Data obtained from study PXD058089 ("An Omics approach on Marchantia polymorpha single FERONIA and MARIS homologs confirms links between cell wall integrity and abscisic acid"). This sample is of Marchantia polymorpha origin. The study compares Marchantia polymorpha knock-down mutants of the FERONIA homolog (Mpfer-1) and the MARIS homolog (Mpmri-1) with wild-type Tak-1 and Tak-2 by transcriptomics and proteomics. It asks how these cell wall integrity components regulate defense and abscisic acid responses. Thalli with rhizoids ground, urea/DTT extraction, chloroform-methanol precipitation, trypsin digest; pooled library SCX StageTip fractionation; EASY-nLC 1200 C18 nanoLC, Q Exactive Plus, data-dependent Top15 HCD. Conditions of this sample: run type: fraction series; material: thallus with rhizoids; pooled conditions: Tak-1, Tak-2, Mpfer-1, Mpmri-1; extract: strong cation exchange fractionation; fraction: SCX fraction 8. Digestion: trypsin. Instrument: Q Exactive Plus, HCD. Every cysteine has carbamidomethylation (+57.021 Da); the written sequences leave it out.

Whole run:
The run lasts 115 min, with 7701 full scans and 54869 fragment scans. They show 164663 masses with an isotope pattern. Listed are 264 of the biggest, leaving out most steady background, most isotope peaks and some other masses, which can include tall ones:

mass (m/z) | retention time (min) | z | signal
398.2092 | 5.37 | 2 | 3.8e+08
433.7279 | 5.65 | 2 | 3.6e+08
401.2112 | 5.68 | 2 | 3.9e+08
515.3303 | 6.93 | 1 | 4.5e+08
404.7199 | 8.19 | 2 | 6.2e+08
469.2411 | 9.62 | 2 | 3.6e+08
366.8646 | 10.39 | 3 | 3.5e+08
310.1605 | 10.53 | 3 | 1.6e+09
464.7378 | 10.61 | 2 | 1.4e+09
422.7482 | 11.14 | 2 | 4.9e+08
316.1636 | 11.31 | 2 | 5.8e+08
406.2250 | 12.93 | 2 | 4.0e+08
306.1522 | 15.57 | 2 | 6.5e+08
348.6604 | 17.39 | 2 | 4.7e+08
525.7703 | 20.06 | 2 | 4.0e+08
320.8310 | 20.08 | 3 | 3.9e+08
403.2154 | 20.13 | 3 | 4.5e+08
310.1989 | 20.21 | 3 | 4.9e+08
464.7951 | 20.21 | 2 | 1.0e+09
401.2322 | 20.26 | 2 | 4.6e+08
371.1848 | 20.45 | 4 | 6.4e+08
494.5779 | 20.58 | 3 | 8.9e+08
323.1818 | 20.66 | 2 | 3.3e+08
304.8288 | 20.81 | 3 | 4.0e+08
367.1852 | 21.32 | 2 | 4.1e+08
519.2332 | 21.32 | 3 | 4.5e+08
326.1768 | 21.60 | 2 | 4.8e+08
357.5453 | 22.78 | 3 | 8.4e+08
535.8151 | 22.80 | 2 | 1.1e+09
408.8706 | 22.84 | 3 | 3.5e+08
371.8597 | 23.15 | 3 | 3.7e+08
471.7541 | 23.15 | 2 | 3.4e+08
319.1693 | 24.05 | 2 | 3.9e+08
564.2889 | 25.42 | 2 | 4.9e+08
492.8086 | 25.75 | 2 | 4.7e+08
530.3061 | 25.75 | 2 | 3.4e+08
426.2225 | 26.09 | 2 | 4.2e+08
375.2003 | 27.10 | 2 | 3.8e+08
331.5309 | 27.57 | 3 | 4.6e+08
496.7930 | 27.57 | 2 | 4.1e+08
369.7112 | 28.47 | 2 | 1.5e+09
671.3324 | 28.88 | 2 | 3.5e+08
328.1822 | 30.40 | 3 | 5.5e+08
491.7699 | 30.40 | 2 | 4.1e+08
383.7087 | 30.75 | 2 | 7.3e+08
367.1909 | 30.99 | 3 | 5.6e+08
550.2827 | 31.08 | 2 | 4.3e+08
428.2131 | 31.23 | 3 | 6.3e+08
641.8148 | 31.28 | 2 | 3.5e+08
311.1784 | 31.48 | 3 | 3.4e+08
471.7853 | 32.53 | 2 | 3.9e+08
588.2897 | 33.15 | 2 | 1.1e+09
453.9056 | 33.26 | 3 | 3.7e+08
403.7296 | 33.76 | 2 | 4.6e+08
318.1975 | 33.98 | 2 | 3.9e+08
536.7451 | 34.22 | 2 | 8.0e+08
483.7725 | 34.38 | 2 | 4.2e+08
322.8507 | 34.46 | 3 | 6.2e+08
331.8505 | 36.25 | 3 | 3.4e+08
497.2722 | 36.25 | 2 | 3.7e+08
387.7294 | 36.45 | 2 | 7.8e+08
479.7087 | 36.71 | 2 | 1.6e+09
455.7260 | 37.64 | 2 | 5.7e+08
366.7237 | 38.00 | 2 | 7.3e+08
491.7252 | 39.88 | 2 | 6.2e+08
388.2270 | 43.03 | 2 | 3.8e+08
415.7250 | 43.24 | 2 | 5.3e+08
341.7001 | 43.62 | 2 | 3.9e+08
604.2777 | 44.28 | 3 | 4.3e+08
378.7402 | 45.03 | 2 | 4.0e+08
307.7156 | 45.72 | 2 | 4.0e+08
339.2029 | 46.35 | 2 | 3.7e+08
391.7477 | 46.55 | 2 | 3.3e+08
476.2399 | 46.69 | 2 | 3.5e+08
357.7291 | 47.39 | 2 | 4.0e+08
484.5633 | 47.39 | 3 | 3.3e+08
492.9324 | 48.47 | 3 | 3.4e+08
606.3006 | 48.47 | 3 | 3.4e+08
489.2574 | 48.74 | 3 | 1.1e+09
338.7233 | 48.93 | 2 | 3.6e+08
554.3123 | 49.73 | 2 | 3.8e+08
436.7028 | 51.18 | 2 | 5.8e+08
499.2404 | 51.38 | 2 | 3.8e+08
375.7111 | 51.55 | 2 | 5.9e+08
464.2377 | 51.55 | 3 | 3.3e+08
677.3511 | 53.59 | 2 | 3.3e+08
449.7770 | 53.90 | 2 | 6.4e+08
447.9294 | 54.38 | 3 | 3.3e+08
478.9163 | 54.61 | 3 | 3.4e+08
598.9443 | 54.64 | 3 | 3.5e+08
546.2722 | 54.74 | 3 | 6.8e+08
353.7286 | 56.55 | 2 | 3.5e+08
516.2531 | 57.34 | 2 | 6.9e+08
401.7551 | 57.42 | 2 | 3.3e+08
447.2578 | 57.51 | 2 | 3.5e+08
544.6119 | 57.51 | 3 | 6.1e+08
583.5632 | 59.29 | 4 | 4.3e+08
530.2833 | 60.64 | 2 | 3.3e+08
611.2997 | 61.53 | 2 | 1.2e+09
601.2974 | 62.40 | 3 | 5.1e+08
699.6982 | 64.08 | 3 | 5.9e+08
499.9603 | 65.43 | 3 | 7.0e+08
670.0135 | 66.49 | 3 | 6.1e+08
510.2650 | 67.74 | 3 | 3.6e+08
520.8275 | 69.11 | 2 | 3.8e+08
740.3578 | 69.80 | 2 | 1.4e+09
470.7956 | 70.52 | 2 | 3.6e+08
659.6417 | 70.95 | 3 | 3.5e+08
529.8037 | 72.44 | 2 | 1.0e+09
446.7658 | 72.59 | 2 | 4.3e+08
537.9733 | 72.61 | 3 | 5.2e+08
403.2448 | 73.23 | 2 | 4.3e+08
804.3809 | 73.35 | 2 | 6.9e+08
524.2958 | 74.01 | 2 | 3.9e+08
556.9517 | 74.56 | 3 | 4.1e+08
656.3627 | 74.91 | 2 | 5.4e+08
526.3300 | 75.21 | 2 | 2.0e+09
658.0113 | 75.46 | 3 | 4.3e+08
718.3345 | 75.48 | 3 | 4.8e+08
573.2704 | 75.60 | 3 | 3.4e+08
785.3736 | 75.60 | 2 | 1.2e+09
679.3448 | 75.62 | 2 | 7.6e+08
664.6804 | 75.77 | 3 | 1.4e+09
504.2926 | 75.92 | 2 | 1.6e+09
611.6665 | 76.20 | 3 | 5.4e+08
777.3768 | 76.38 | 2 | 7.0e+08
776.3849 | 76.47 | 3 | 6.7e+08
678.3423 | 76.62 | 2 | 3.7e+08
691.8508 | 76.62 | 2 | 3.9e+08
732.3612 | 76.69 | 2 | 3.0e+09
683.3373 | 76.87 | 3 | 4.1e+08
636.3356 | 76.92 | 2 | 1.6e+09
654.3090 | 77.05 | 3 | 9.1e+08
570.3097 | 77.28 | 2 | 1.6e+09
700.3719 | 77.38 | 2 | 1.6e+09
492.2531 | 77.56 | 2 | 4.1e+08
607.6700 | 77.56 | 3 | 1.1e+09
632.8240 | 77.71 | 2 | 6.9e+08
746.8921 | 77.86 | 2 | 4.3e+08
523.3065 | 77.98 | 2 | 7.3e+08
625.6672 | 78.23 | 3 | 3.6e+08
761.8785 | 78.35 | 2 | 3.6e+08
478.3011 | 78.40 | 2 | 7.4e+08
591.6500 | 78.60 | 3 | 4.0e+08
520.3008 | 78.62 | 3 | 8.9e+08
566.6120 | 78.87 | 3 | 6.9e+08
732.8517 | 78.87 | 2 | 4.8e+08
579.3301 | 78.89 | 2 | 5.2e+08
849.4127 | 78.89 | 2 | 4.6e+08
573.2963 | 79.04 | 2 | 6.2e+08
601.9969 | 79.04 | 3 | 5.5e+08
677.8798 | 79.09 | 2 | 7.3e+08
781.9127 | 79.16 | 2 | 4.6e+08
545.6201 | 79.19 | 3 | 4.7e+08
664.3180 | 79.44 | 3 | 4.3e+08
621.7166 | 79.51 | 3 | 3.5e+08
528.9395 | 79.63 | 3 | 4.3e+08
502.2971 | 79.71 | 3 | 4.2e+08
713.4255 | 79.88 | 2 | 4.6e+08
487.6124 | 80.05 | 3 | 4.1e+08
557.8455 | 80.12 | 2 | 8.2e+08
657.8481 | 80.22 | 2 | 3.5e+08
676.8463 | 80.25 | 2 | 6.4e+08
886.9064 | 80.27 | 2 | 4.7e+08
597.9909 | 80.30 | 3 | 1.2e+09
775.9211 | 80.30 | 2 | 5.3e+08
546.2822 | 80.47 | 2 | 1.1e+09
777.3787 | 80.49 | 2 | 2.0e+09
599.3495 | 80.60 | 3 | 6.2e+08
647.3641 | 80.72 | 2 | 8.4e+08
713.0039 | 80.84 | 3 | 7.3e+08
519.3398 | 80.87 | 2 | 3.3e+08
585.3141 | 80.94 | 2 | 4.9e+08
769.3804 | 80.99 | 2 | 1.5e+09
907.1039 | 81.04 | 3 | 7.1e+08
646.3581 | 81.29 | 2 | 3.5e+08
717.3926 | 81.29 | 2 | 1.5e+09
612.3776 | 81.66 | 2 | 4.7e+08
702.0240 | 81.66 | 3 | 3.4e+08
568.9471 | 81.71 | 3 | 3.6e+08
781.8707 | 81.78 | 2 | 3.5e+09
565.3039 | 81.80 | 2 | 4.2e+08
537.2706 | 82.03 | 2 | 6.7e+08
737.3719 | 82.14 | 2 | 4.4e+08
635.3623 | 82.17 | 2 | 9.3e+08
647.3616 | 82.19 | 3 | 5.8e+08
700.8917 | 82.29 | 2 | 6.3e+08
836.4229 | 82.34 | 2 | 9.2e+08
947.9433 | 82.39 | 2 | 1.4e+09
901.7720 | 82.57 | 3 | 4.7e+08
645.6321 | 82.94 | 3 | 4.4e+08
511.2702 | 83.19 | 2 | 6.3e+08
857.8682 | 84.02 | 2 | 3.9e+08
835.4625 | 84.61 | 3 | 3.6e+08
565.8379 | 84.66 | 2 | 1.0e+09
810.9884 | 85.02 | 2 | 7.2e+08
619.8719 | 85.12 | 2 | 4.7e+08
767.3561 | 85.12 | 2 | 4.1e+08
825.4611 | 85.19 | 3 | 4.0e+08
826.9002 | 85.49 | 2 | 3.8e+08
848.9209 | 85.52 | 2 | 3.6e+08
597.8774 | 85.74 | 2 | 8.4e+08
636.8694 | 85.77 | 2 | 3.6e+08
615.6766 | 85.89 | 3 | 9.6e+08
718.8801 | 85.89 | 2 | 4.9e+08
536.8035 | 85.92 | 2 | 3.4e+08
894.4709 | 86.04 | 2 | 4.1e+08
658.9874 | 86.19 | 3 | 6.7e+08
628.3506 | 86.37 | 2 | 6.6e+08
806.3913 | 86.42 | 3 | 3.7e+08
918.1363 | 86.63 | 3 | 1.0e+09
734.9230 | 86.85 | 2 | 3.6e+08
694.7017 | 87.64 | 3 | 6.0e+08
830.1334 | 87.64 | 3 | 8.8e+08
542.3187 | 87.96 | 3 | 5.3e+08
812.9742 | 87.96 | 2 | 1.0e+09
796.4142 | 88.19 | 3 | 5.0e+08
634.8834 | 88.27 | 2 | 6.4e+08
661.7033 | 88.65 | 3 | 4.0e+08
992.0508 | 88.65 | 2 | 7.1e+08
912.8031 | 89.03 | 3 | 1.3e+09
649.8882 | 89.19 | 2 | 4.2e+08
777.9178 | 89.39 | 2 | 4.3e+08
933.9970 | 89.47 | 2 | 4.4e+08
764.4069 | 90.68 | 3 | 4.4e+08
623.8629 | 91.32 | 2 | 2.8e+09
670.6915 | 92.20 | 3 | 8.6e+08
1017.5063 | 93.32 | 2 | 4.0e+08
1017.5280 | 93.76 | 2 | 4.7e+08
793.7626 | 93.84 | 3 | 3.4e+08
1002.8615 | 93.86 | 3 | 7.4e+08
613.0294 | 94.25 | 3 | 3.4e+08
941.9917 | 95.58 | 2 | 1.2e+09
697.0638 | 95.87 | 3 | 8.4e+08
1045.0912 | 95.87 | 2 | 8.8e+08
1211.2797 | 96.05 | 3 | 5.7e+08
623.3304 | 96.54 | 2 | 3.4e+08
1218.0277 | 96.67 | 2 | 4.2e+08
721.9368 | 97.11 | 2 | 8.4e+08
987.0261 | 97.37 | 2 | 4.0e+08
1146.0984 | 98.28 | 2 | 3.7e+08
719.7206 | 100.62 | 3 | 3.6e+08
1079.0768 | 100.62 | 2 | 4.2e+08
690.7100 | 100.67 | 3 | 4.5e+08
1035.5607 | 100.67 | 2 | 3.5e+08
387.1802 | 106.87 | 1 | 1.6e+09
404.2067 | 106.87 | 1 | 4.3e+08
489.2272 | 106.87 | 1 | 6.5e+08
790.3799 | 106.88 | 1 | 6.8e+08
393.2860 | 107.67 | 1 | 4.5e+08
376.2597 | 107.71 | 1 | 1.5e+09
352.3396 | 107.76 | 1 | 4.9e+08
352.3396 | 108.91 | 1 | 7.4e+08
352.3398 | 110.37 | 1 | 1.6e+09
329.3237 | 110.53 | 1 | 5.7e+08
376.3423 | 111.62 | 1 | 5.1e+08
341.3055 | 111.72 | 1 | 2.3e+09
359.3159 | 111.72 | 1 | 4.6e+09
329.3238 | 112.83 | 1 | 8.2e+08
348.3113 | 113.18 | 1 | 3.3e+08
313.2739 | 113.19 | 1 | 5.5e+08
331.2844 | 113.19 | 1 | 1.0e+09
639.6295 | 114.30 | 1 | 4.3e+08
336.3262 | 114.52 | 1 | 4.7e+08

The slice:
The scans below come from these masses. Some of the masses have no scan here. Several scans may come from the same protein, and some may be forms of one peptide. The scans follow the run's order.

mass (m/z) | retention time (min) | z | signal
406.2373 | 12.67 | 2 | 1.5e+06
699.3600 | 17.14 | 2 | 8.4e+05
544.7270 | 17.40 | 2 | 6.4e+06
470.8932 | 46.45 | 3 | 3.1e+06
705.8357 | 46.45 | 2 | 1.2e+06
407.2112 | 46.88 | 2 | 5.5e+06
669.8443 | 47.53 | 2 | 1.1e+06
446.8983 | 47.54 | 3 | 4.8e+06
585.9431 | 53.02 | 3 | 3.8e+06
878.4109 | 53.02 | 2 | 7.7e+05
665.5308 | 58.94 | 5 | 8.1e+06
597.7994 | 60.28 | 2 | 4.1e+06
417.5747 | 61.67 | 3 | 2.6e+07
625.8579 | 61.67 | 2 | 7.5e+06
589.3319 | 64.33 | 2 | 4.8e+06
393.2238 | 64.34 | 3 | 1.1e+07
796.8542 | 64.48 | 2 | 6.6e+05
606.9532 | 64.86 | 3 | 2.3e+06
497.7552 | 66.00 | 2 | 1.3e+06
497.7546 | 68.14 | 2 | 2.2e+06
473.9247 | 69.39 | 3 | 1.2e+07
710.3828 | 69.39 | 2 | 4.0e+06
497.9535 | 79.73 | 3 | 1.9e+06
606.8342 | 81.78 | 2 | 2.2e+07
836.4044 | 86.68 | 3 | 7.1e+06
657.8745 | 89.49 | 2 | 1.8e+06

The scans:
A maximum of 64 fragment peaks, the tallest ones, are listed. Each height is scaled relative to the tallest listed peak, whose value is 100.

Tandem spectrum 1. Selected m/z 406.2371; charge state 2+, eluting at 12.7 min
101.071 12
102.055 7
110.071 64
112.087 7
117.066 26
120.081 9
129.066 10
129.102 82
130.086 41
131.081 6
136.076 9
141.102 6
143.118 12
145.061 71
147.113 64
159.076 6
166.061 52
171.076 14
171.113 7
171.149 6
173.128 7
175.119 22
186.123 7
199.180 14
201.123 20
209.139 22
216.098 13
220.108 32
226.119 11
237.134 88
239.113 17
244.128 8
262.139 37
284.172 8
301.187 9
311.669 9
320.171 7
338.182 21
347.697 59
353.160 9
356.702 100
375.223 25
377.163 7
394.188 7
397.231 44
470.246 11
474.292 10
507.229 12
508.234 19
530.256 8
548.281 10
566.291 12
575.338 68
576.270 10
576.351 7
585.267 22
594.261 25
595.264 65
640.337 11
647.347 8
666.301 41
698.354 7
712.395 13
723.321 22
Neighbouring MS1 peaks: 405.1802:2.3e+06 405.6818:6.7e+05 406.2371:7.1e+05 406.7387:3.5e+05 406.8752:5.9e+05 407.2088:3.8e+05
Leading candidate: VHTVIDK [99%]
Source protein: a variant or close relative of Plasma membrane ATPase (AXG93_3856s1110, A0A176VXJ0)
Interpreted peaks:
- y(6)++, 356.70
- b(2), 237.13
- y(1)-H2O, 129.10
- y(5), 575.34
- imm. H, 110.07
- y(1), 147.11
- y(6)-H2O++, 347.70
- parent-H2O++, 397.23
- y(1)-NH3, 130.09
- y(2), 262.14
- y(3), 375.22
- a(2), 209.14
- b(3), 338.18
- internal-TV, 201.12
- internal-HT, 239.11
- y(6), 712.40
- y(4), 474.29
- b(6)-H2O, 647.35
- y(2)-H2O, 244.13
- internal-TV-CO, 173.13
- b(3)-H2O, 320.17

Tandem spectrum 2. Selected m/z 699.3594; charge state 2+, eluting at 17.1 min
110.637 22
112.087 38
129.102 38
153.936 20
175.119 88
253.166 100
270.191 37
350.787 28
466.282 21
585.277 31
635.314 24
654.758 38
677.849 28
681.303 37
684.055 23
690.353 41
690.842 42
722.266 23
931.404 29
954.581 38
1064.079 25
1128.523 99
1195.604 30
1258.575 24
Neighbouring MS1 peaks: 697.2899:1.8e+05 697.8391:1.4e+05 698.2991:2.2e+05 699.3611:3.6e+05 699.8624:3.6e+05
Leading candidate: not identified

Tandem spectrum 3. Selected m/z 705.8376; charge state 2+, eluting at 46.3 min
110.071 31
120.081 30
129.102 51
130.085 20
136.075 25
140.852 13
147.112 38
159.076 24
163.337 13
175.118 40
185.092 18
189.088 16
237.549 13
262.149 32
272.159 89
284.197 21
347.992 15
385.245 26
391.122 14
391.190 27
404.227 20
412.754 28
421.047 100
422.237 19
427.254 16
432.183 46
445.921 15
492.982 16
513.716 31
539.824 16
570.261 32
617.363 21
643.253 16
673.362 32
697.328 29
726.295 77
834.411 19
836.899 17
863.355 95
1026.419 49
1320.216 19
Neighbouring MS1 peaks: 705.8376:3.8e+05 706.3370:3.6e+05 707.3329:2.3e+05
Leading candidate: TGLLYHGYDESR [99%]
Source protein: Glycosyl hydrolase family 88 (AXG93_2153s1000, A0A176WK29)
Interpreted peaks:
- y(7), 863.36
- b(3), 272.16
- y(6), 726.30
- y(8), 1026.42
- y(7)++, 432.18
- y(1), 175.12
- y(9)++, 570.26
- y(2), 262.15
- imm. H, 110.07
- y(8)++, 513.72
- parent-NH3++, 697.33
- y(3), 391.19
- b(4), 385.25
- imm. Y, 136.08
- b(2), 159.08
- internal-GLL, 284.20

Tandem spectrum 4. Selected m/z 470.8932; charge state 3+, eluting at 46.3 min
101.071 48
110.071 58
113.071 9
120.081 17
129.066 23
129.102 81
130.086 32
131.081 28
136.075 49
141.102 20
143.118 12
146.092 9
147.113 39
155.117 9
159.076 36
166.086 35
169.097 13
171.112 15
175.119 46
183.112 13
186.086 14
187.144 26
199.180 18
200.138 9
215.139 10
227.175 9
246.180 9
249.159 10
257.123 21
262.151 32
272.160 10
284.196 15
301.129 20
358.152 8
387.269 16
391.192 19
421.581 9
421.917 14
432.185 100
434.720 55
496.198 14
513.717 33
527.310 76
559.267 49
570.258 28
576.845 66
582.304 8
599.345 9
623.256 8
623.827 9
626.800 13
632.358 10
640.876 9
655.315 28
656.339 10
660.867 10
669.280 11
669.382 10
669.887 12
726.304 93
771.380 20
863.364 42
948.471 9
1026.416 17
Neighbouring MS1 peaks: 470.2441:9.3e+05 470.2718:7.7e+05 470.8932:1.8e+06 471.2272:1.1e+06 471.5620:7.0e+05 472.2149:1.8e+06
The same neutral mass as scan 3, at another charge and at about the same time. Shared peaks include that scan's y(1), y(2), y(3), y(6), y(7), y(7)++, y(8)++ and y(9)++.
Leading candidate: TGLLYHGYDESR [99%]
Source protein: Glycosyl hydrolase family 88 (AXG93_2153s1000, A0A176WK29)
Interpreted peaks:
- y(7)++, 432.19
- y(6), 726.30
- imm. H, 110.07
- imm. Y, 136.08
- y(1), 175.12
- y(7), 863.36
- b(2), 159.08
- y(8)++, 513.72
- y(2), 262.15
- a(2), 131.08
- y(11)++, 655.32
- y(9)++, 570.26
- y(3), 391.19
- internal-GLL, 284.20
- y(10)++, 626.80
- y(5), 669.28
- b(3), 272.16
- internal-YHG, 358.15

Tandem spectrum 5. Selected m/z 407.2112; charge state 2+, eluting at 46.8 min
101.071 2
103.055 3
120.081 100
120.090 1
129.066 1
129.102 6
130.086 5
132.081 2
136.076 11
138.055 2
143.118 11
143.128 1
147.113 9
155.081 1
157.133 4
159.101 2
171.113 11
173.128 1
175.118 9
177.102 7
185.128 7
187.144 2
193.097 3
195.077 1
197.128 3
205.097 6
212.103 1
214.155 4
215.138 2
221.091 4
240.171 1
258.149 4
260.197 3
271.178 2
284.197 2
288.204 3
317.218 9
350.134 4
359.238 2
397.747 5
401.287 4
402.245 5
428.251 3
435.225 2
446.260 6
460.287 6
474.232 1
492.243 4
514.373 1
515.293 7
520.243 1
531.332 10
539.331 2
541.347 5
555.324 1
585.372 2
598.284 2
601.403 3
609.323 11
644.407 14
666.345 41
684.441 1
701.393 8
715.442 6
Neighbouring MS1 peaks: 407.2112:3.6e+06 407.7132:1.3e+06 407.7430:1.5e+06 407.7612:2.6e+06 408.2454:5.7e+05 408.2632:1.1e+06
Leading candidate: FGYEGIK [99%]
Source protein: Glycosyl hydrolase family 88 (AXG93_2153s1000, A0A176WK29)
Interpreted peaks:
- imm. F, 120.08
- y(6), 666.35
- y(5), 609.32
- internal-GI, 171.11
- imm. Y, 136.08
- internal-GI-CO, 143.12
- y(1), 147.11
- y(3), 317.22
- a(2), 177.10
- y(1)-H2O, 129.10
- b(2), 205.10
- y(4), 446.26
- y(1)-NH3, 130.09
- internal-GYE, 350.13
- internal-GY, 221.09
- internal-GY-CO, 193.10
- y(2), 260.20
- y(4)-H2O, 428.25

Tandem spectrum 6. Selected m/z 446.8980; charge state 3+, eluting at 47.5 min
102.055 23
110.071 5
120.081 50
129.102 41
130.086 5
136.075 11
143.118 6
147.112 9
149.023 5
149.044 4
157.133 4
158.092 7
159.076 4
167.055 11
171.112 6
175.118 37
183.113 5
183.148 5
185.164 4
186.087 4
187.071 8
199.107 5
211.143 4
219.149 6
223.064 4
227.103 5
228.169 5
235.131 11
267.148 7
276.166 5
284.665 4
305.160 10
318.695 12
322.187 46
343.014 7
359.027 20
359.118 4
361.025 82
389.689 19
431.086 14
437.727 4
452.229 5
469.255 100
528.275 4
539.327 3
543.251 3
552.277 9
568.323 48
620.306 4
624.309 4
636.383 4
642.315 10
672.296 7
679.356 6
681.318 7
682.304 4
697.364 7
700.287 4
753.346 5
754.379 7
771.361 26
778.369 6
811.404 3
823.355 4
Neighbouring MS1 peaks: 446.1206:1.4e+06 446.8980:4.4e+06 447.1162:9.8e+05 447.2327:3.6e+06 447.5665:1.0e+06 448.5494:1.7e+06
Leading candidate: VKGQDGGEVFFR [99%]
Source protein: Small ubiquitin-related modifier (AXG93_4324s1380, A0A176W1D5)
Interpreted peaks:
- y(3), 469.26
- imm. F, 120.08
- y(4), 568.32
- y(2), 322.19
- y(1), 175.12
- b(8), 771.36
- imm. E, 102.06
- y(3)++, 235.13
- b(7), 642.32
- y(2)-NH3, 305.16
- internal-GE, 187.07
- y(1)-NH3, 158.09
- y(5), 697.36
- y(6), 754.38
- y(5)-H2O, 679.36
- b(8)-H2O, 753.35
- b(2), 228.17
- y(3)-NH3, 452.23
- y(11)++, 620.31
- y(4)++, 284.67
- internal-GQ, 186.09
- b(7)-H2O, 624.31
- b(5), 528.28
- internal-GE-CO, 159.08
- b(2)-NH3, 211.14
- internal-DGGE, 359.12
- y(7), 811.40

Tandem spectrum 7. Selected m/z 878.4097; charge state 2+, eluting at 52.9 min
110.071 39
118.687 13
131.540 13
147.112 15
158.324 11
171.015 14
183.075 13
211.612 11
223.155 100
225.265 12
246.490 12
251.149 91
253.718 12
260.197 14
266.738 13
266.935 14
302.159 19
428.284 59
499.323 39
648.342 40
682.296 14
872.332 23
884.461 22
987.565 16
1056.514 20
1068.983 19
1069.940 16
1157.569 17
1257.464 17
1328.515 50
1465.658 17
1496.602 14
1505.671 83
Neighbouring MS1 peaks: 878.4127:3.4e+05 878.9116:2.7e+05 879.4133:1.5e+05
Leading candidate: HICGMTGDGVNDAPALK [99%]
Source protein: Plasma membrane ATPase (AXG93_3856s1110, A0A176VXJ0)
Interpreted peaks:
- a(2), 223.16
- b(2), 251.15
- y(15), 1505.67
- y(4), 428.28
- b(13), 1328.52
- imm. H, 110.07
- y(5), 499.32
- b(8), 872.33
- y(9), 884.46
- y(11), 1056.51
- y(12), 1157.57
- y(1), 147.11
- y(2), 260.20
- b(15), 1496.60

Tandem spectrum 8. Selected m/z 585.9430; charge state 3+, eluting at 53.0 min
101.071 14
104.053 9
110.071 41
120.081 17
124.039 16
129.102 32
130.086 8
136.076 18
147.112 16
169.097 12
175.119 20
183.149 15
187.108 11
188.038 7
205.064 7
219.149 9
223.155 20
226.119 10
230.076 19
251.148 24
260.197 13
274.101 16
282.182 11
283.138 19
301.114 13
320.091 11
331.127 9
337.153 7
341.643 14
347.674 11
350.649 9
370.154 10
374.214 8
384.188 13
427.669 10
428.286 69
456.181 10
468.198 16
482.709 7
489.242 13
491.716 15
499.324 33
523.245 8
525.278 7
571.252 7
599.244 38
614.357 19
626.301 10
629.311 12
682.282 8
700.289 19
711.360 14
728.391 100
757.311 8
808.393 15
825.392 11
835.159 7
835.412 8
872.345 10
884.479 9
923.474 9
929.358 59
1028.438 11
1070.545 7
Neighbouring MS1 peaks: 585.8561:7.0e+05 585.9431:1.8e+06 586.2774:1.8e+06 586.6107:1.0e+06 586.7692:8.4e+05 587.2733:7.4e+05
The same neutral mass as scan 7, in a different charge state and at about the same time. Recurring here: that scan's b(2), b(8), y(1), y(2), y(4), y(5) and y(9).
Leading candidate: HICGMTGDGVNDAPALK [99%]
Source protein: Plasma membrane ATPase (AXG93_3856s1110, A0A176VXJ0)
Interpreted peaks:
- y(7), 728.39
- y(4), 428.29
- b(9), 929.36
- imm. H, 110.07
- b(5), 599.24
- y(5), 499.32
- y(1)-H2O, 129.10
- b(2), 251.15
- a(2), 223.16
- y(6), 614.36
- internal-ND, 230.08
- b(6), 700.29
- y(1), 147.11
- internal-TGD, 274.10
- b(4), 468.20
- y(7)-NH3, 711.36
- b(6)-H2O++, 341.64
- internal-NDA, 301.11
- y(2), 260.20
- internal-AP, 169.10
- b(10), 1028.44
- internal-PAL, 282.18
- b(8), 872.35
- b(9)-H2O++, 456.18
- b(8)-H2O++, 427.67
- b(7)-H2O++, 370.15
- b(6)++, 350.65
- imm. M, 104.05
- internal-TGDG, 331.13
- y(9), 884.48
- b(6)-H2O, 682.28
- b(7), 757.31
- y(1)-NH3, 130.09

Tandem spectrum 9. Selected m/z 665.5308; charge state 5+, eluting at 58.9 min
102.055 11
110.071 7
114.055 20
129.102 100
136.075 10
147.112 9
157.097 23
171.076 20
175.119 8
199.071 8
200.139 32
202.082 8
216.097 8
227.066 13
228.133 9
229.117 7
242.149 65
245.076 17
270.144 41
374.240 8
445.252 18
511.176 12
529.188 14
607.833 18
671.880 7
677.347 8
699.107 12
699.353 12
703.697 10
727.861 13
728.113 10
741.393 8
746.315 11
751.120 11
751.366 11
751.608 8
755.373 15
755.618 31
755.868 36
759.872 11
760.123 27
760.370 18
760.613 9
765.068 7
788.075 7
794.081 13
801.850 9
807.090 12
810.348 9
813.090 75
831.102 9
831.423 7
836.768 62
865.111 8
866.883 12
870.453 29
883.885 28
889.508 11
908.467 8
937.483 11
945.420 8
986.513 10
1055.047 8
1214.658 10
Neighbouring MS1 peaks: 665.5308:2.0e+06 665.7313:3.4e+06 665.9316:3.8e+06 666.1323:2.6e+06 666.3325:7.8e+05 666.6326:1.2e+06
Leading candidate: (ac)-AGVEDSNTAGSALHNEEEKKPLDHGAHINLK [99%]
Source protein: Small ubiquitin-related modifier (AXG93_4324s1380, A0A176W1D5)
Interpreted peaks:
- y(1)-H2O, 129.10
- y(22)+++, 813.09
- a(3), 242.15
- y(23)+++, 836.77
- b(3), 270.14
- internal-IN-CO, 200.14
- y(24)+++, 870.45
- internal-GV, 157.10
- b(1), 114.06
- b(2), 171.08
- y(8)++, 445.25
- y(11)++, 607.83
- internal-ED, 245.08
- internal-ED-H2O, 227.07
- y(21)+++, 794.08
- imm. E, 102.06
- y(8), 889.51
- y(26)+++, 937.48
- y(11), 1214.66
- y(18)+++, 703.70
- y(17)++, 986.51
- internal-IN, 228.13
- y(1), 147.11
- y(25)+++, 908.47
- y(18)++, 1055.05
- y(19)+++, 741.39
- y(3), 374.24
- internal-SN, 202.08
- internal-NT, 216.10
- y(20)+++, 765.07
- imm. H, 110.07
- internal-VE, 229.12
- y(12)++, 671.88

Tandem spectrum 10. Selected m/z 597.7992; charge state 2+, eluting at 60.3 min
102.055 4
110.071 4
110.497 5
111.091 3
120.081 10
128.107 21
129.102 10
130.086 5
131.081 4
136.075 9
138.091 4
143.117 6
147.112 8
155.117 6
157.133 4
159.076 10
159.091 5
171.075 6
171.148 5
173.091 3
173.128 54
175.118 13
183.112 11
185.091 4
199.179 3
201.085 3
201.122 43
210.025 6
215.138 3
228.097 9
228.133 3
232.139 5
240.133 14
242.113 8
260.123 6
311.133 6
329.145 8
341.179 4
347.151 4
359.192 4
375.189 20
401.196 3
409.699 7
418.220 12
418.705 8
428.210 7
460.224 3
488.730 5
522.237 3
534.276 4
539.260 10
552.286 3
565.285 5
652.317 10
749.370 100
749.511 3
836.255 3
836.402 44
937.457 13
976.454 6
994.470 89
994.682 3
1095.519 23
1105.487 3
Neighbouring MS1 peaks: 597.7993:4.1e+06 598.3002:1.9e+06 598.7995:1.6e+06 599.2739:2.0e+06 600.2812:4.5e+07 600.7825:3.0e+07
Leading candidate: VTGTSPSFWGR [99%]
Source protein: Glycosyl hydrolase family 88 (AXG93_2153s1000, A0A176WK29)
Interpreted peaks:
- y(6), 749.37
- y(9), 994.47
- a(2), 173.13
- y(7), 836.40
- b(2), 201.12
- y(10), 1095.52
- y(6)++, 375.19
- b(3)-H2O, 240.13
- y(1), 175.12
- y(8), 937.46
- y(3), 418.22
- b(2)-H2O, 183.11
- internal-TG, 159.08
- y(5), 652.32
- y(10)-H2O++, 539.26
- imm. F, 120.08
- y(7)++, 418.71
- internal-TGT-H2O, 242.11
- y(7)-H2O++, 409.70
- b(5)-H2O, 428.21
- internal-TGT, 260.12
- y(9)-H2O, 976.45
- y(2), 232.14
- y(9)-H2O++, 488.73
- y(4), 565.29
- imm. W, 159.09
- b(4)-H2O, 341.18
- b(4), 359.19
- internal-TG-CO, 131.08
- internal-SP, 185.09
- y(8)-H2O++, 460.22
- y(3)-NH3, 401.20

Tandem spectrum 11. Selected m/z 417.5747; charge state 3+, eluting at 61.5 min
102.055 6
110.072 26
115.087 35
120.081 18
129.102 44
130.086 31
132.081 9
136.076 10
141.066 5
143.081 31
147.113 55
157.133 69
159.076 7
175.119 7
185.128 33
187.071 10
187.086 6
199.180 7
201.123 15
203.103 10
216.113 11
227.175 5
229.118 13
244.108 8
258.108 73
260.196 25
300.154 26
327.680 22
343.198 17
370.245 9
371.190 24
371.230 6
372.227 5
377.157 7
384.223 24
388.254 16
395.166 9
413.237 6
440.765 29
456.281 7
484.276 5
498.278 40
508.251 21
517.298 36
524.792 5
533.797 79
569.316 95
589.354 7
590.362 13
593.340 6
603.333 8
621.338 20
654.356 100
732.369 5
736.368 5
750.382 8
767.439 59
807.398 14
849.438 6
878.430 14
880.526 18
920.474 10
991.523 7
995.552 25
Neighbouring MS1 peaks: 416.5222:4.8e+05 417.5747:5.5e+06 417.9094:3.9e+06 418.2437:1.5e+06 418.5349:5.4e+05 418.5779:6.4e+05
Leading candidate: IAADLLHEQLK [99%]
Source protein: Glycosyl hydrolase family 88 (AXG93_2153s1000, A0A176WK29)
Interpreted peaks:
- y(5), 654.36
- y(10)++, 569.32
- y(9)++, 533.80
- internal-EQ, 258.11
- a(2), 157.13
- y(6), 767.44
- y(1), 147.11
- y(1)-H2O, 129.10
- y(8)++, 498.28
- y(4), 517.30
- internal-AA-CO, 115.09
- b(2), 185.13
- y(1)-NH3, 130.09
- internal-AA, 143.08
- y(7)++, 440.77
- imm. H, 110.07
- internal-ADL, 300.15
- y(8), 995.55
- y(2), 260.20
- y(6)++, 384.22
- b(4), 371.19
- y(5)++, 327.68
- internal-LHEQ, 508.25
- y(7), 880.53
- a(4), 343.20
- y(3), 388.25
- internal-DL-CO, 201.12
- internal-DL, 229.12
- internal-AD, 187.07
- internal-HEQ, 395.17
- y(3)-H2O, 370.25
- internal-LL-CO, 199.18
- internal-HEQ-H2O, 377.16
- b(9), 991.52
- a(5), 456.28
- internal-AD-CO, 159.08
- y(3)-NH3, 371.23
- internal-ADLL, 413.24
- imm. E, 102.06
- y(9)-H2O++, 524.79
- internal-LL, 227.18
- b(5), 484.28

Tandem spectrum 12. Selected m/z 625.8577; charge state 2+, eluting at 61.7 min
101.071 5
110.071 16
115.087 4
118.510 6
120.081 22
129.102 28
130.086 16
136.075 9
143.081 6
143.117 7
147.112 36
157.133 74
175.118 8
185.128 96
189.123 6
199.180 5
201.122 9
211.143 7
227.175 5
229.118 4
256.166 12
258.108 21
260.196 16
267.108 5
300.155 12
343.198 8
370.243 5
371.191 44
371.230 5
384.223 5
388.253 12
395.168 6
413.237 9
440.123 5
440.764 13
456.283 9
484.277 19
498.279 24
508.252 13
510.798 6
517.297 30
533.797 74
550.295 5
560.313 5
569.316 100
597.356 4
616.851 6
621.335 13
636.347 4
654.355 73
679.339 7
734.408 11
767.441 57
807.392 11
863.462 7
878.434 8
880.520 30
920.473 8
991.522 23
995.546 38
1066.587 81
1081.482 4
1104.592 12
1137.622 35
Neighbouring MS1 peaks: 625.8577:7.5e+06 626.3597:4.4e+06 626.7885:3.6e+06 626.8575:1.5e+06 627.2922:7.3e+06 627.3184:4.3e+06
The same neutral mass as scan 11, at another charge and at about the same time. Shared peaks include that scan's y(6), y(6)++, y(7), y(7)++, y(8), y(8)++, y(9)++ and y(10)++.
Leading candidate: IAADLLHEQLK [99%]
Source protein: Glycosyl hydrolase family 88 (AXG93_2153s1000, A0A176WK29)
Interpreted peaks:
- y(10)++, 569.32
- b(2), 185.13
- y(9), 1066.59
- a(2), 157.13
- y(9)++, 533.80
- y(5), 654.36
- y(6), 767.44
- b(4), 371.19
- y(8), 995.55
- y(1), 147.11
- y(10), 1137.62
- y(4), 517.30
- y(7), 880.52
- y(1)-H2O, 129.10
- y(8)++, 498.28
- b(9), 991.52
- internal-EQ, 258.11
- b(5), 484.28
- y(1)-NH3, 130.09
- y(2), 260.20
- imm. H, 110.07
- internal-LHEQ, 508.25
- y(7)++, 440.76
- y(3), 388.25
- b(3), 256.17
- b(10), 1104.59
- internal-ADL, 300.16
- b(7), 734.41
- internal-DL-CO, 201.12
- a(5), 456.28
- internal-ADLL, 413.24
- a(4), 343.20
- b(8), 863.46
- parent-H2O++, 616.85
- internal-HEQ, 395.17
- internal-AA, 143.08
- y(10)-H2O++, 560.31
- y(3)-H2O, 370.24
- y(3)-NH3, 371.23
- internal-HE, 267.11
- y(6)++, 384.22
- internal-LL-CO, 199.18
- imm. Q, 101.07
- internal-LL, 227.18
- b(6), 597.36
- internal-AA-CO, 115.09
- internal-DL, 229.12
- y(5)-H2O, 636.35

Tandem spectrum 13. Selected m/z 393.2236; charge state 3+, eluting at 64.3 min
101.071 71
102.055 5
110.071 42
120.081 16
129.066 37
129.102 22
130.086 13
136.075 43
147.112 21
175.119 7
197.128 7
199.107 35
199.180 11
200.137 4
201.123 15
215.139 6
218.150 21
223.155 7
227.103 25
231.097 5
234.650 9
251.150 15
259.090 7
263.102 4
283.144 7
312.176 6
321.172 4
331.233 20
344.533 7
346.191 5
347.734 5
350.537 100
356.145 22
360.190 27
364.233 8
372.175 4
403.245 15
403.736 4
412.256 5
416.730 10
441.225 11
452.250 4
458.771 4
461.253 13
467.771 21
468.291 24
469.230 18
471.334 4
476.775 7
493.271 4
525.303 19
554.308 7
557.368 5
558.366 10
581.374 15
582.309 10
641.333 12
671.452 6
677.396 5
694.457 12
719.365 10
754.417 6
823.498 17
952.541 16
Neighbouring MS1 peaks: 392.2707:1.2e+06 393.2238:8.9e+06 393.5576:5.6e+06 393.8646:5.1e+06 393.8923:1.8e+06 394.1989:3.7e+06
Leading candidate: GAPEEILHLAK [99%]
Source protein: a variant or close relative of Plasma membrane ATPase (AXG93_3856s1110, A0A176VXJ0)
Interpreted peaks:
- y(9)+++, 350.54
- a(2), 101.07
- imm. H, 110.07
- b(2), 129.07
- internal-PE-CO, 199.11
- internal-PE, 227.10
- y(4), 468.29
- internal-PEE, 356.15
- y(1)-H2O, 129.10
- y(1), 147.11
- y(2), 218.15
- y(8)-H2O++, 467.77
- y(3), 331.23
- y(9)++, 525.30
- internal-PEEI, 469.23
- y(7), 823.50
- y(8), 952.54
- y(7)-H2O++, 403.25
- internal-LH, 251.15
- y(5), 581.37
- y(2)-NH3, 201.12
- y(1)-NH3, 130.09
- y(6), 694.46
- internal-PEEIL, 582.31
- y(4)++, 234.65
- internal-ILH, 364.23
- internal-EE, 259.09
- internal-LH-CO, 223.16
- y(8)++, 476.78
- y(6)++, 347.73
- y(7)++, 412.26
- imm. E, 102.06
- internal-EE-CO, 231.10
- y(7)-NH3++, 403.74
- internal-EEI, 372.18

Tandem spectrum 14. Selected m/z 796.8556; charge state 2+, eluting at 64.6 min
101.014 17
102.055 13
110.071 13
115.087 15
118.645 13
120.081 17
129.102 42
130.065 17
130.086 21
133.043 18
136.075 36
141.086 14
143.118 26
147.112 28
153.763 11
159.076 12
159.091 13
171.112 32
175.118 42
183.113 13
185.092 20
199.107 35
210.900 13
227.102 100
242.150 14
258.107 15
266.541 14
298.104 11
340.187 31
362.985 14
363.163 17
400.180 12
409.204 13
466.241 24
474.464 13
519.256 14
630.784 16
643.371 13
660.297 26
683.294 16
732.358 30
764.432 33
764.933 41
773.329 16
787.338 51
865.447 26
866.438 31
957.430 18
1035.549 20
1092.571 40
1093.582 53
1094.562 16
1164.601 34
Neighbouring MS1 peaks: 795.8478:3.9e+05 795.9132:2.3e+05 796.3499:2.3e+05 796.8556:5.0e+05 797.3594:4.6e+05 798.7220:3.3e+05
Leading candidate: none found

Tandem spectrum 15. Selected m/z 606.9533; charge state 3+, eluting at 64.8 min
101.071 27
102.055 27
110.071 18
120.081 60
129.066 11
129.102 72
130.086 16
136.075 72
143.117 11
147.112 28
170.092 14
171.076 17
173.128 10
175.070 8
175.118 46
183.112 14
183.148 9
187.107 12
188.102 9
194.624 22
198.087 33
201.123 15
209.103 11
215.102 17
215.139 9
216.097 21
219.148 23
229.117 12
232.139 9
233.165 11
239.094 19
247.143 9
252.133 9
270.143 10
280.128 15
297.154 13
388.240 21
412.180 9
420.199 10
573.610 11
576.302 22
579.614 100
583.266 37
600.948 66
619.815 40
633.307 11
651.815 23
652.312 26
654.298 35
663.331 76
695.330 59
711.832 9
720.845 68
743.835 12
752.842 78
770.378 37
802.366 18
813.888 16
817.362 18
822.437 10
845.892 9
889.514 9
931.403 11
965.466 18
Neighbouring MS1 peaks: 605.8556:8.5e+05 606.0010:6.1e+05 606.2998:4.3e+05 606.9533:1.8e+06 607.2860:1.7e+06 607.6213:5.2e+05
Leading candidate: QSVDSSSM(ox)AFLFDGRR [99%]
Source protein: Small ubiquitin-related modifier (AXG93_4324s1380, A0A176W1D5)
Interpreted peaks:
- y(13)++, 752.84
- y(12)-CH4SO++, 663.33
- y(13)-CH4SO++, 720.85
- parent-H2O+++, 600.95
- imm. F, 120.08
- y(12)++, 695.33
- y(1), 175.12
- y(11)-CH4SO++, 619.82
- b(2)-H2O, 198.09
- a(1), 101.07
- y(11)++ M+1, 652.31
- y(11)++, 651.82
- y(3)++, 194.62
- y(3), 388.24
- b(2), 216.10
- b(3)-H2O, 297.15
- y(13)-H2O++, 743.84
- y(5)-NH3, 633.31
- b(4)-H2O, 412.18
- y(15)++, 845.89
- a(2), 188.10

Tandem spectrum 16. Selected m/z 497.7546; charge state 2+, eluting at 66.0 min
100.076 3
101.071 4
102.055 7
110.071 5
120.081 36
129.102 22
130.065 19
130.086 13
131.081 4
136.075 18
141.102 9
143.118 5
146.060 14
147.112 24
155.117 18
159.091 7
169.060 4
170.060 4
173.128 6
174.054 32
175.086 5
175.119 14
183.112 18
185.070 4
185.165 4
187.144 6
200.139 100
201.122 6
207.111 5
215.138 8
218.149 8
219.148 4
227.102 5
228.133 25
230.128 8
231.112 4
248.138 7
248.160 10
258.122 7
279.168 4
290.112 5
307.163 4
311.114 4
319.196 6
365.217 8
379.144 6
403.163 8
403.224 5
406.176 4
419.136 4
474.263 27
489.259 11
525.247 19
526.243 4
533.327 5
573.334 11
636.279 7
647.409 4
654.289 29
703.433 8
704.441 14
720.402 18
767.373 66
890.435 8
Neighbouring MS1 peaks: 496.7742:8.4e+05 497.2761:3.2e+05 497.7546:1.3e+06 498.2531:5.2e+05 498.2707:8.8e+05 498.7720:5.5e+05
Leading candidate: NLIECFAK [50%] / NIIECFAK [50%]
Source protein: a variant or close relative of Plasma membrane ATPase (AXG93_3856s1110, A0A176VXJ0)
Interpreted peaks (first sequence):
- a(2), 200.14
- y(6), 767.37
- imm. F, 120.08
- y(5), 654.29
- b(2), 228.13
- y(1), 147.11
- y(1)-H2O, 129.10
- y(4), 525.25
- y(1)-NH3, 130.09
- y(2), 218.15
- internal-IEC, 403.16
- y(3), 365.22
- y(5)-H2O, 636.28
- imm. E, 102.06
- internal-CFA, 379.14
- y(2)-NH3, 201.12

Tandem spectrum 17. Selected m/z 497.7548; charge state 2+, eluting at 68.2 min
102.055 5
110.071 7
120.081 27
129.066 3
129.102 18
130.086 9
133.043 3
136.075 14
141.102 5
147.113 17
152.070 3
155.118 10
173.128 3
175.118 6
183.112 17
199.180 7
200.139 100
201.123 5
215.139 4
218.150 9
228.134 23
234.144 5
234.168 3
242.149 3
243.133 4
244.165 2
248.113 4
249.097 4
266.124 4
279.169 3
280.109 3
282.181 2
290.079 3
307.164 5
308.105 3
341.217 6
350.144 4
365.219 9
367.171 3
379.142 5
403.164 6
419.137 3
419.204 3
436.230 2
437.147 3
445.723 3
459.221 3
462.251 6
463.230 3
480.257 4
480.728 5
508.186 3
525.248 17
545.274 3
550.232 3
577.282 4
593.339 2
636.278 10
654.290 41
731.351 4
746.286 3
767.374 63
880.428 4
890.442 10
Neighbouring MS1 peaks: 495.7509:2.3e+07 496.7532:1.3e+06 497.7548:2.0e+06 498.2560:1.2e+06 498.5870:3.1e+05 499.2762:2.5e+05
Leading candidate: NLIECFAK [50%] / NIIECFAK [50%]
Source protein: a variant or close relative of Plasma membrane ATPase (AXG93_3856s1110, A0A176VXJ0)
Interpreted peaks (first sequence):
- a(2), 200.14
- y(6), 767.37
- y(5), 654.29
- imm. F, 120.08
- b(2), 228.13
- y(1)-H2O, 129.10
- y(4), 525.25
- y(1), 147.11
- y(5)-H2O, 636.28
- y(3), 365.22
- y(2), 218.15
- y(1)-NH3, 130.09
- internal-IEC, 403.16
- b(3), 341.22
- y(2)-NH3, 201.12
- imm. E, 102.06
- internal-CFA, 379.14
- internal-IE-CO, 215.14
- internal-IE, 243.13
- internal-EC, 290.08
- internal-ECF-H2O, 419.14
- internal-CF-CO, 280.11
- internal-CF, 308.11
- internal-ECF, 437.15
- imm. C(cam), 133.04
- internal-ECFA, 508.19
- internal-IECF, 550.23

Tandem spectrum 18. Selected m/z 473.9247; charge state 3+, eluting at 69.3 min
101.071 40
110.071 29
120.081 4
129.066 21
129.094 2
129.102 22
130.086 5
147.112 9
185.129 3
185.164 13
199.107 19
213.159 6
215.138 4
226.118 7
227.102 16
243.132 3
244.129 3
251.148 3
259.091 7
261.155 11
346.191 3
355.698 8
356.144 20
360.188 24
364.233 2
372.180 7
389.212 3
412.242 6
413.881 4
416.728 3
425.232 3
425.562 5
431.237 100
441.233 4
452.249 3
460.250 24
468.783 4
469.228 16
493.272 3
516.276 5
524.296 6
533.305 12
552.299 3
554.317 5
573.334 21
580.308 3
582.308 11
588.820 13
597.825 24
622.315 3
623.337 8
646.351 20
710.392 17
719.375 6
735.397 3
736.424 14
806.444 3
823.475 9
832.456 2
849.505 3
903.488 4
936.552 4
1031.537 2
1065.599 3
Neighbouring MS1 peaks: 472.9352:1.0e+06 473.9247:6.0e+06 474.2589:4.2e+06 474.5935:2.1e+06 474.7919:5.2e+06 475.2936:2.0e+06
Leading candidate: GAPEEILHLAQNK [99%]
Source protein: Plasma membrane ATPase (AXG93_3856s1110, A0A176VXJ0)
Interpreted peaks:
- y(11)+++, 431.24
- a(2), 101.07
- imm. H, 110.07
- y(10)++, 597.83
- y(4), 460.25
- y(1)-H2O, 129.10
- y(5), 573.33
- b(2), 129.07
- internal-PEE, 356.14
- y(11)++, 646.35
- internal-PE-CO, 199.11
- y(6), 710.39
- internal-PEEI, 469.23
- internal-PE, 227.10
- y(10)-H2O++, 588.82
- y(9)++, 533.31
- internal-PEEIL, 582.31
- y(2), 261.16
- y(1), 147.11
- y(7), 823.48
- y(6)++, 355.70
- internal-EE, 259.09
- b(3), 226.12
- y(9)-H2O++, 524.30
- y(7)++, 412.24
- y(1)-NH3, 130.09
- b(10)++, 516.28
- y(8), 936.55
- y(8)++, 468.78
- internal-EI-CO, 215.14
- y(2)-NH3, 244.13
- y(3), 389.21
- y(9), 1065.60
- y(7)-NH3, 806.44
- internal-LA, 185.13
- internal-LH, 251.15
- internal-EILH, 493.27
- b(11)++, 580.31
- internal-EI, 243.13
- internal-ILH, 364.23
Probably co-isolated: VLIALYEK, 2+, precursor 474.79. Ions: b(2) 213.16, y(4) 552.30, y(5) 623.34, y(6) 736.42, y(7) 849.51

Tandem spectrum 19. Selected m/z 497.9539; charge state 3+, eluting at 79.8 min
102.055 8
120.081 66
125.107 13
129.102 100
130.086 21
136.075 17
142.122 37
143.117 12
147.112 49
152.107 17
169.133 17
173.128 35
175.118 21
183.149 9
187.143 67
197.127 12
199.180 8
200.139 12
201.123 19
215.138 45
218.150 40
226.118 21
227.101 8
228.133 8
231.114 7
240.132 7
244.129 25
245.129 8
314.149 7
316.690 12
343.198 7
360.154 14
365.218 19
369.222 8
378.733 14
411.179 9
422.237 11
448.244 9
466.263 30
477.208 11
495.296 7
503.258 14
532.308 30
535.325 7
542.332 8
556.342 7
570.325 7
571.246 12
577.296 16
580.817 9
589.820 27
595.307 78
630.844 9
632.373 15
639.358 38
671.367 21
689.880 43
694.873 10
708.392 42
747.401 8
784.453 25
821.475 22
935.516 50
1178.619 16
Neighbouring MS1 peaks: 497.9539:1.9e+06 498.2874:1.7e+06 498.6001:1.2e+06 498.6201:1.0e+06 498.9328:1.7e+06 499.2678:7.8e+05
Leading candidate: LTVDKNLIETFAK [99%]
Source protein: Plasma membrane ATPase (AXG93_3856s1110, A0A176VXJ0)
Interpreted peaks:
- y(1)-H2O, 129.10
- y(5), 595.31
- a(2), 187.14
- imm. F, 120.08
- y(8), 935.52
- y(1), 147.11
- b(2), 215.14
- y(12)++, 689.88
- y(6), 708.39
- y(2), 218.15
- y(11)++, 639.36
- y(4), 466.26
- y(9)++, 532.31
- y(10)++, 589.82
- b(7), 784.45
- internal-DK, 244.13
- y(7), 821.48
- y(1)-NH3, 130.09
- b(6), 671.37
- y(3), 365.22
- y(2)-NH3, 201.12
- y(5)-H2O, 577.30
- y(2)-H2O, 200.14
- b(2)-H2O, 197.13
- y(10)-H2O++, 580.82
- y(11)-NH3++, 630.84
- imm. E, 102.06
- internal-NL, 228.13
- internal-VDK, 343.20
Probably co-isolated: KYPGGPFDPLGFAK, 3+, precursor 498.60. Ions: y(4) 422.24, b(5) 503.26, y(5) 535.33, y(6) 632.37, y(7) 747.40

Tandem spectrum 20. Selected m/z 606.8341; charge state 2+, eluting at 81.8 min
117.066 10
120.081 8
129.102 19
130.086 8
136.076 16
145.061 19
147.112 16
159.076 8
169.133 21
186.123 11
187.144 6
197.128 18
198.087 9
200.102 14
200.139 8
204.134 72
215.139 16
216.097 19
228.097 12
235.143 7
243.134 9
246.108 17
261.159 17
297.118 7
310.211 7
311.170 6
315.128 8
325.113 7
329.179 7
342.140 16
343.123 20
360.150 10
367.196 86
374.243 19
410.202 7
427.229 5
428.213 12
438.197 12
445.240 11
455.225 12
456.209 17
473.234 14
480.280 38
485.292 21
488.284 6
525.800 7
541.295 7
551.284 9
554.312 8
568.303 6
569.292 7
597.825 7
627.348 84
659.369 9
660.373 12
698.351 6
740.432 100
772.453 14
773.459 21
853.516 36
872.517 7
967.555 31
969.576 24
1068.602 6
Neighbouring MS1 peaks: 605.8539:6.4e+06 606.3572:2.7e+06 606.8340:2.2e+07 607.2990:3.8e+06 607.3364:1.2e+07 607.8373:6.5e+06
Leading candidate: SGTNLLFLYGK [99%]
Source protein: Glycosyl hydrolase family 88 (AXG93_2153s1000, A0A176WK29)
Interpreted peaks:
- y(6), 740.43
- y(3), 367.20
- y(5), 627.35
- y(2), 204.13
- y(4), 480.28
- y(7), 853.52
- y(8), 967.56
- b(4)-NH3, 343.12
- internal-TN, 216.10
- y(1)-H2O, 129.10
- b(2), 145.06
- internal-LLF, 374.24
- b(5)-NH3, 456.21
- b(3), 246.11
- internal-LF, 261.16
- y(1), 147.11
- imm. Y, 136.08
- b(4)-H2O, 342.14
- b(5), 473.23
- b(5)-H2O, 455.23
- b(3)-H2O, 228.10
- y(2)-H2O, 186.12
- a(5), 445.24
- a(2), 117.07
- b(4), 360.15
- internal-TN-H2O, 198.09
- y(10)-H2O++, 554.31
- internal-GT, 159.08
- imm. F, 120.08
- y(1)-NH3, 130.09
- parent-H2O++, 597.83
- y(9)-H2O++, 525.80
- internal-TNL, 329.18
- b(6)-NH3, 569.29
- internal-TNL-H2O, 311.17
- internal-NLLF, 488.28
- b(6)-H2O, 568.30
- y(9), 1068.60

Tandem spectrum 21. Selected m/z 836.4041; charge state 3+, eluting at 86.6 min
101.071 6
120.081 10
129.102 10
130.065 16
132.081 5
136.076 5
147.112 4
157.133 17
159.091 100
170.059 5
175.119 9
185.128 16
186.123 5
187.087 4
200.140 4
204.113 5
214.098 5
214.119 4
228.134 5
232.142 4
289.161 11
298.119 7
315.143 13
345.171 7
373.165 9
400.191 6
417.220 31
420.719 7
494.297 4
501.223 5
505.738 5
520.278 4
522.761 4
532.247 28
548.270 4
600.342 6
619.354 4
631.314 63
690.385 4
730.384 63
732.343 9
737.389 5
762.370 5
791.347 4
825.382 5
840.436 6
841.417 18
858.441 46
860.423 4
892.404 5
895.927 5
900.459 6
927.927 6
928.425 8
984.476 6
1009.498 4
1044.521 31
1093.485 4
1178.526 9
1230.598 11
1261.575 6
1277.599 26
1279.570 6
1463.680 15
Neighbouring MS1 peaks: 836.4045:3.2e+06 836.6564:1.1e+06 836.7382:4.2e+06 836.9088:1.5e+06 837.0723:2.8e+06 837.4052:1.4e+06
Leading candidate: ALTDFQDKDSGVWWQVVDQGGR [99%]
Source protein: Glycosyl hydrolase family 88 (AXG93_2153s1000, A0A176WK29)
Interpreted peaks:
- imm. W, 159.09
- y(6), 631.31
- y(7), 730.38
- y(8), 858.44
- y(9), 1044.52
- y(4), 417.22
- y(5), 532.25
- b(12), 1277.60
- y(8)-NH3, 841.42
- a(2), 157.13
- b(2), 185.13
- b(13), 1463.68
- internal-WQ, 315.14
- y(3), 289.16
- y(10), 1230.60
- imm. F, 120.08
- internal-WW, 373.17
- b(11), 1178.53
- b(13)++, 732.34
- y(1), 175.12
- y(8)-H2O++, 420.72
- internal-WW-CO, 345.17
- imm. Q, 101.07
- y(4)-NH3, 400.19
- y(8)-H2O, 840.44
- internal-WWQ, 501.22
- b(14)++, 825.38
- internal-QV, 228.13
- b(5), 548.27
- y(2), 232.14
- y(9)++, 522.76
- internal-QV-CO, 200.14
- a(5), 520.28

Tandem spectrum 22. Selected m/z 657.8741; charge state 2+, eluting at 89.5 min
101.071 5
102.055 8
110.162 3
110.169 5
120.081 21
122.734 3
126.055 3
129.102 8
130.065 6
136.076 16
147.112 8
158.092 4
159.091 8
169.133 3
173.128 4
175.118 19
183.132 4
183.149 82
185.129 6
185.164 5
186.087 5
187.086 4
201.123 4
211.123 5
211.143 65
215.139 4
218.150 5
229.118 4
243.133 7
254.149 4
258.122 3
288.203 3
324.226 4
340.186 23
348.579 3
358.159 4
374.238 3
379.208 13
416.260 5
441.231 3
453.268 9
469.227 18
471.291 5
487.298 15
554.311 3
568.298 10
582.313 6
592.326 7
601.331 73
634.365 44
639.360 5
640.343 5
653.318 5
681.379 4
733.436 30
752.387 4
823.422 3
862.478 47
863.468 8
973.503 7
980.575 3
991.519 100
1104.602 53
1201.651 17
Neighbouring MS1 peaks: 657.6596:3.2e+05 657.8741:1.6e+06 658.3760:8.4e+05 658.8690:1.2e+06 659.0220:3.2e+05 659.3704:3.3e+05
Leading candidate: IPIEEVFAQLR [99%]
Source protein: Plasma membrane ATPase (AXG93_3856s1110, A0A176VXJ0)
Interpreted peaks:
- y(8), 991.52
- a(2), 183.15
- y(10)++, 601.33
- b(2), 211.14
- y(9), 1104.60
- y(7), 862.48
- y(5), 634.37
- y(6), 733.44
- internal-PIE, 340.19
- imm. F, 120.08
- y(1), 175.12
- internal-PIEE, 469.23
- y(10), 1201.65
- y(4), 487.30
- internal-PIEEV, 568.30
- b(4), 453.27
- imm. E, 102.06
- internal-IE, 243.13
- y(8)-H2O, 973.50
- y(10)-H2O++, 592.33
- b(5), 582.31
- imm. Q, 101.07
- y(3), 416.26
- internal-IE-CO, 215.14
- b(3), 324.23
- internal-EV-CO, 201.12
- internal-EV, 229.12
- b(6), 681.38
- internal-EEV, 358.16
- y(1)-NH3, 158.09
- y(2), 288.20

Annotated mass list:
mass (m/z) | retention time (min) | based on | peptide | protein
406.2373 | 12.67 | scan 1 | VHTVIDK | a variant or close relative of Plasma membrane ATPase (A0A176VXJ0)
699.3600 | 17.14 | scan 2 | unassigned | -
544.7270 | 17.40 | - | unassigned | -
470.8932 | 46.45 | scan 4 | TGLLYHGYDESR | Glycosyl hydrolase family 88 (A0A176WK29)
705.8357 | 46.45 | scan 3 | TGLLYHGYDESR | Glycosyl hydrolase family 88 (A0A176WK29)
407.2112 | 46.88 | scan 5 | FGYEGIK | Glycosyl hydrolase family 88 (A0A176WK29)
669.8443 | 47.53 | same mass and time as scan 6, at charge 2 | VKGQDGGEVFFR | Small ubiquitin-related modifier (A0A176W1D5)
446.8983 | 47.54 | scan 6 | VKGQDGGEVFFR | Small ubiquitin-related modifier (A0A176W1D5)
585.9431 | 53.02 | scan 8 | HICGMTGDGVNDAPALK | Plasma membrane ATPase (A0A176VXJ0)
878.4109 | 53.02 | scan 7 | HICGMTGDGVNDAPALK | Plasma membrane ATPase (A0A176VXJ0)
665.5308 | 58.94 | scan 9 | (ac)-AGVEDSNTAGSALHNEEEKKPLDHGAHINLK | Small ubiquitin-related modifier (A0A176W1D5)
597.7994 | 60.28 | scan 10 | VTGTSPSFWGR | Glycosyl hydrolase family 88 (A0A176WK29)
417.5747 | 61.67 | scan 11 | IAADLLHEQLK | Glycosyl hydrolase family 88 (A0A176WK29)
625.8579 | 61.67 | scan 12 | IAADLLHEQLK | Glycosyl hydrolase family 88 (A0A176WK29)
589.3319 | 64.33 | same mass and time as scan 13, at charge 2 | GAPEEILHLAK | a variant or close relative of Plasma membrane ATPase (A0A176VXJ0)
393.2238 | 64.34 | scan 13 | GAPEEILHLAK | a variant or close relative of Plasma membrane ATPase (A0A176VXJ0)
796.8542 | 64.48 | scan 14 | unassigned | -
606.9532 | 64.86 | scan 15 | QSVDSSSM(ox)AFLFDGRR | Small ubiquitin-related modifier (A0A176W1D5)
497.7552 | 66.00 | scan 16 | NLIECFAK (I or L uncertain) | a variant or close relative of Plasma membrane ATPase (A0A176VXJ0)
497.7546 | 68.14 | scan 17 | NLIECFAK (I or L uncertain) | a variant or close relative of Plasma membrane ATPase (A0A176VXJ0)
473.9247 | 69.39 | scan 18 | GAPEEILHLAQNK | Plasma membrane ATPase (A0A176VXJ0)
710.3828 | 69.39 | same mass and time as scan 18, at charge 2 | GAPEEILHLAQNK | Plasma membrane ATPase (A0A176VXJ0)
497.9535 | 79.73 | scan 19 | LTVDKNLIETFAK | Plasma membrane ATPase (A0A176VXJ0)
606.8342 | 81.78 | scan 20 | SGTNLLFLYGK | Glycosyl hydrolase family 88 (A0A176WK29)
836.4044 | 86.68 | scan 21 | ALTDFQDKDSGVWWQVVDQGGR | Glycosyl hydrolase family 88 (A0A176WK29)
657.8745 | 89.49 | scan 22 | IPIEEVFAQLR | Plasma membrane ATPase (A0A176VXJ0)

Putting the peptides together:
- Scans 1, 7, 8, 13, 16, 17, 18, 19 and 22: 7 peptides of Plasma membrane ATPase (AXG93_3856s1110, A0A176VXJ0) or of its close relatives.
- Scans 3, 4, 5, 10, 11, 12, 20 and 21: 6 peptides of Glycosyl hydrolase family 88 (AXG93_2153s1000, A0A176WK29). These scans cover residues 163-173, 181-191, 255-266, 274-284, 320-341 and 377-383 of its 445 residues.
- Scans 6, 9 and 15: 3 peptides of Small ubiquitin-related modifier (AXG93_4324s1380, A0A176W1D5). These scans cover residues 2-44 and 62-77 of its 108 residues.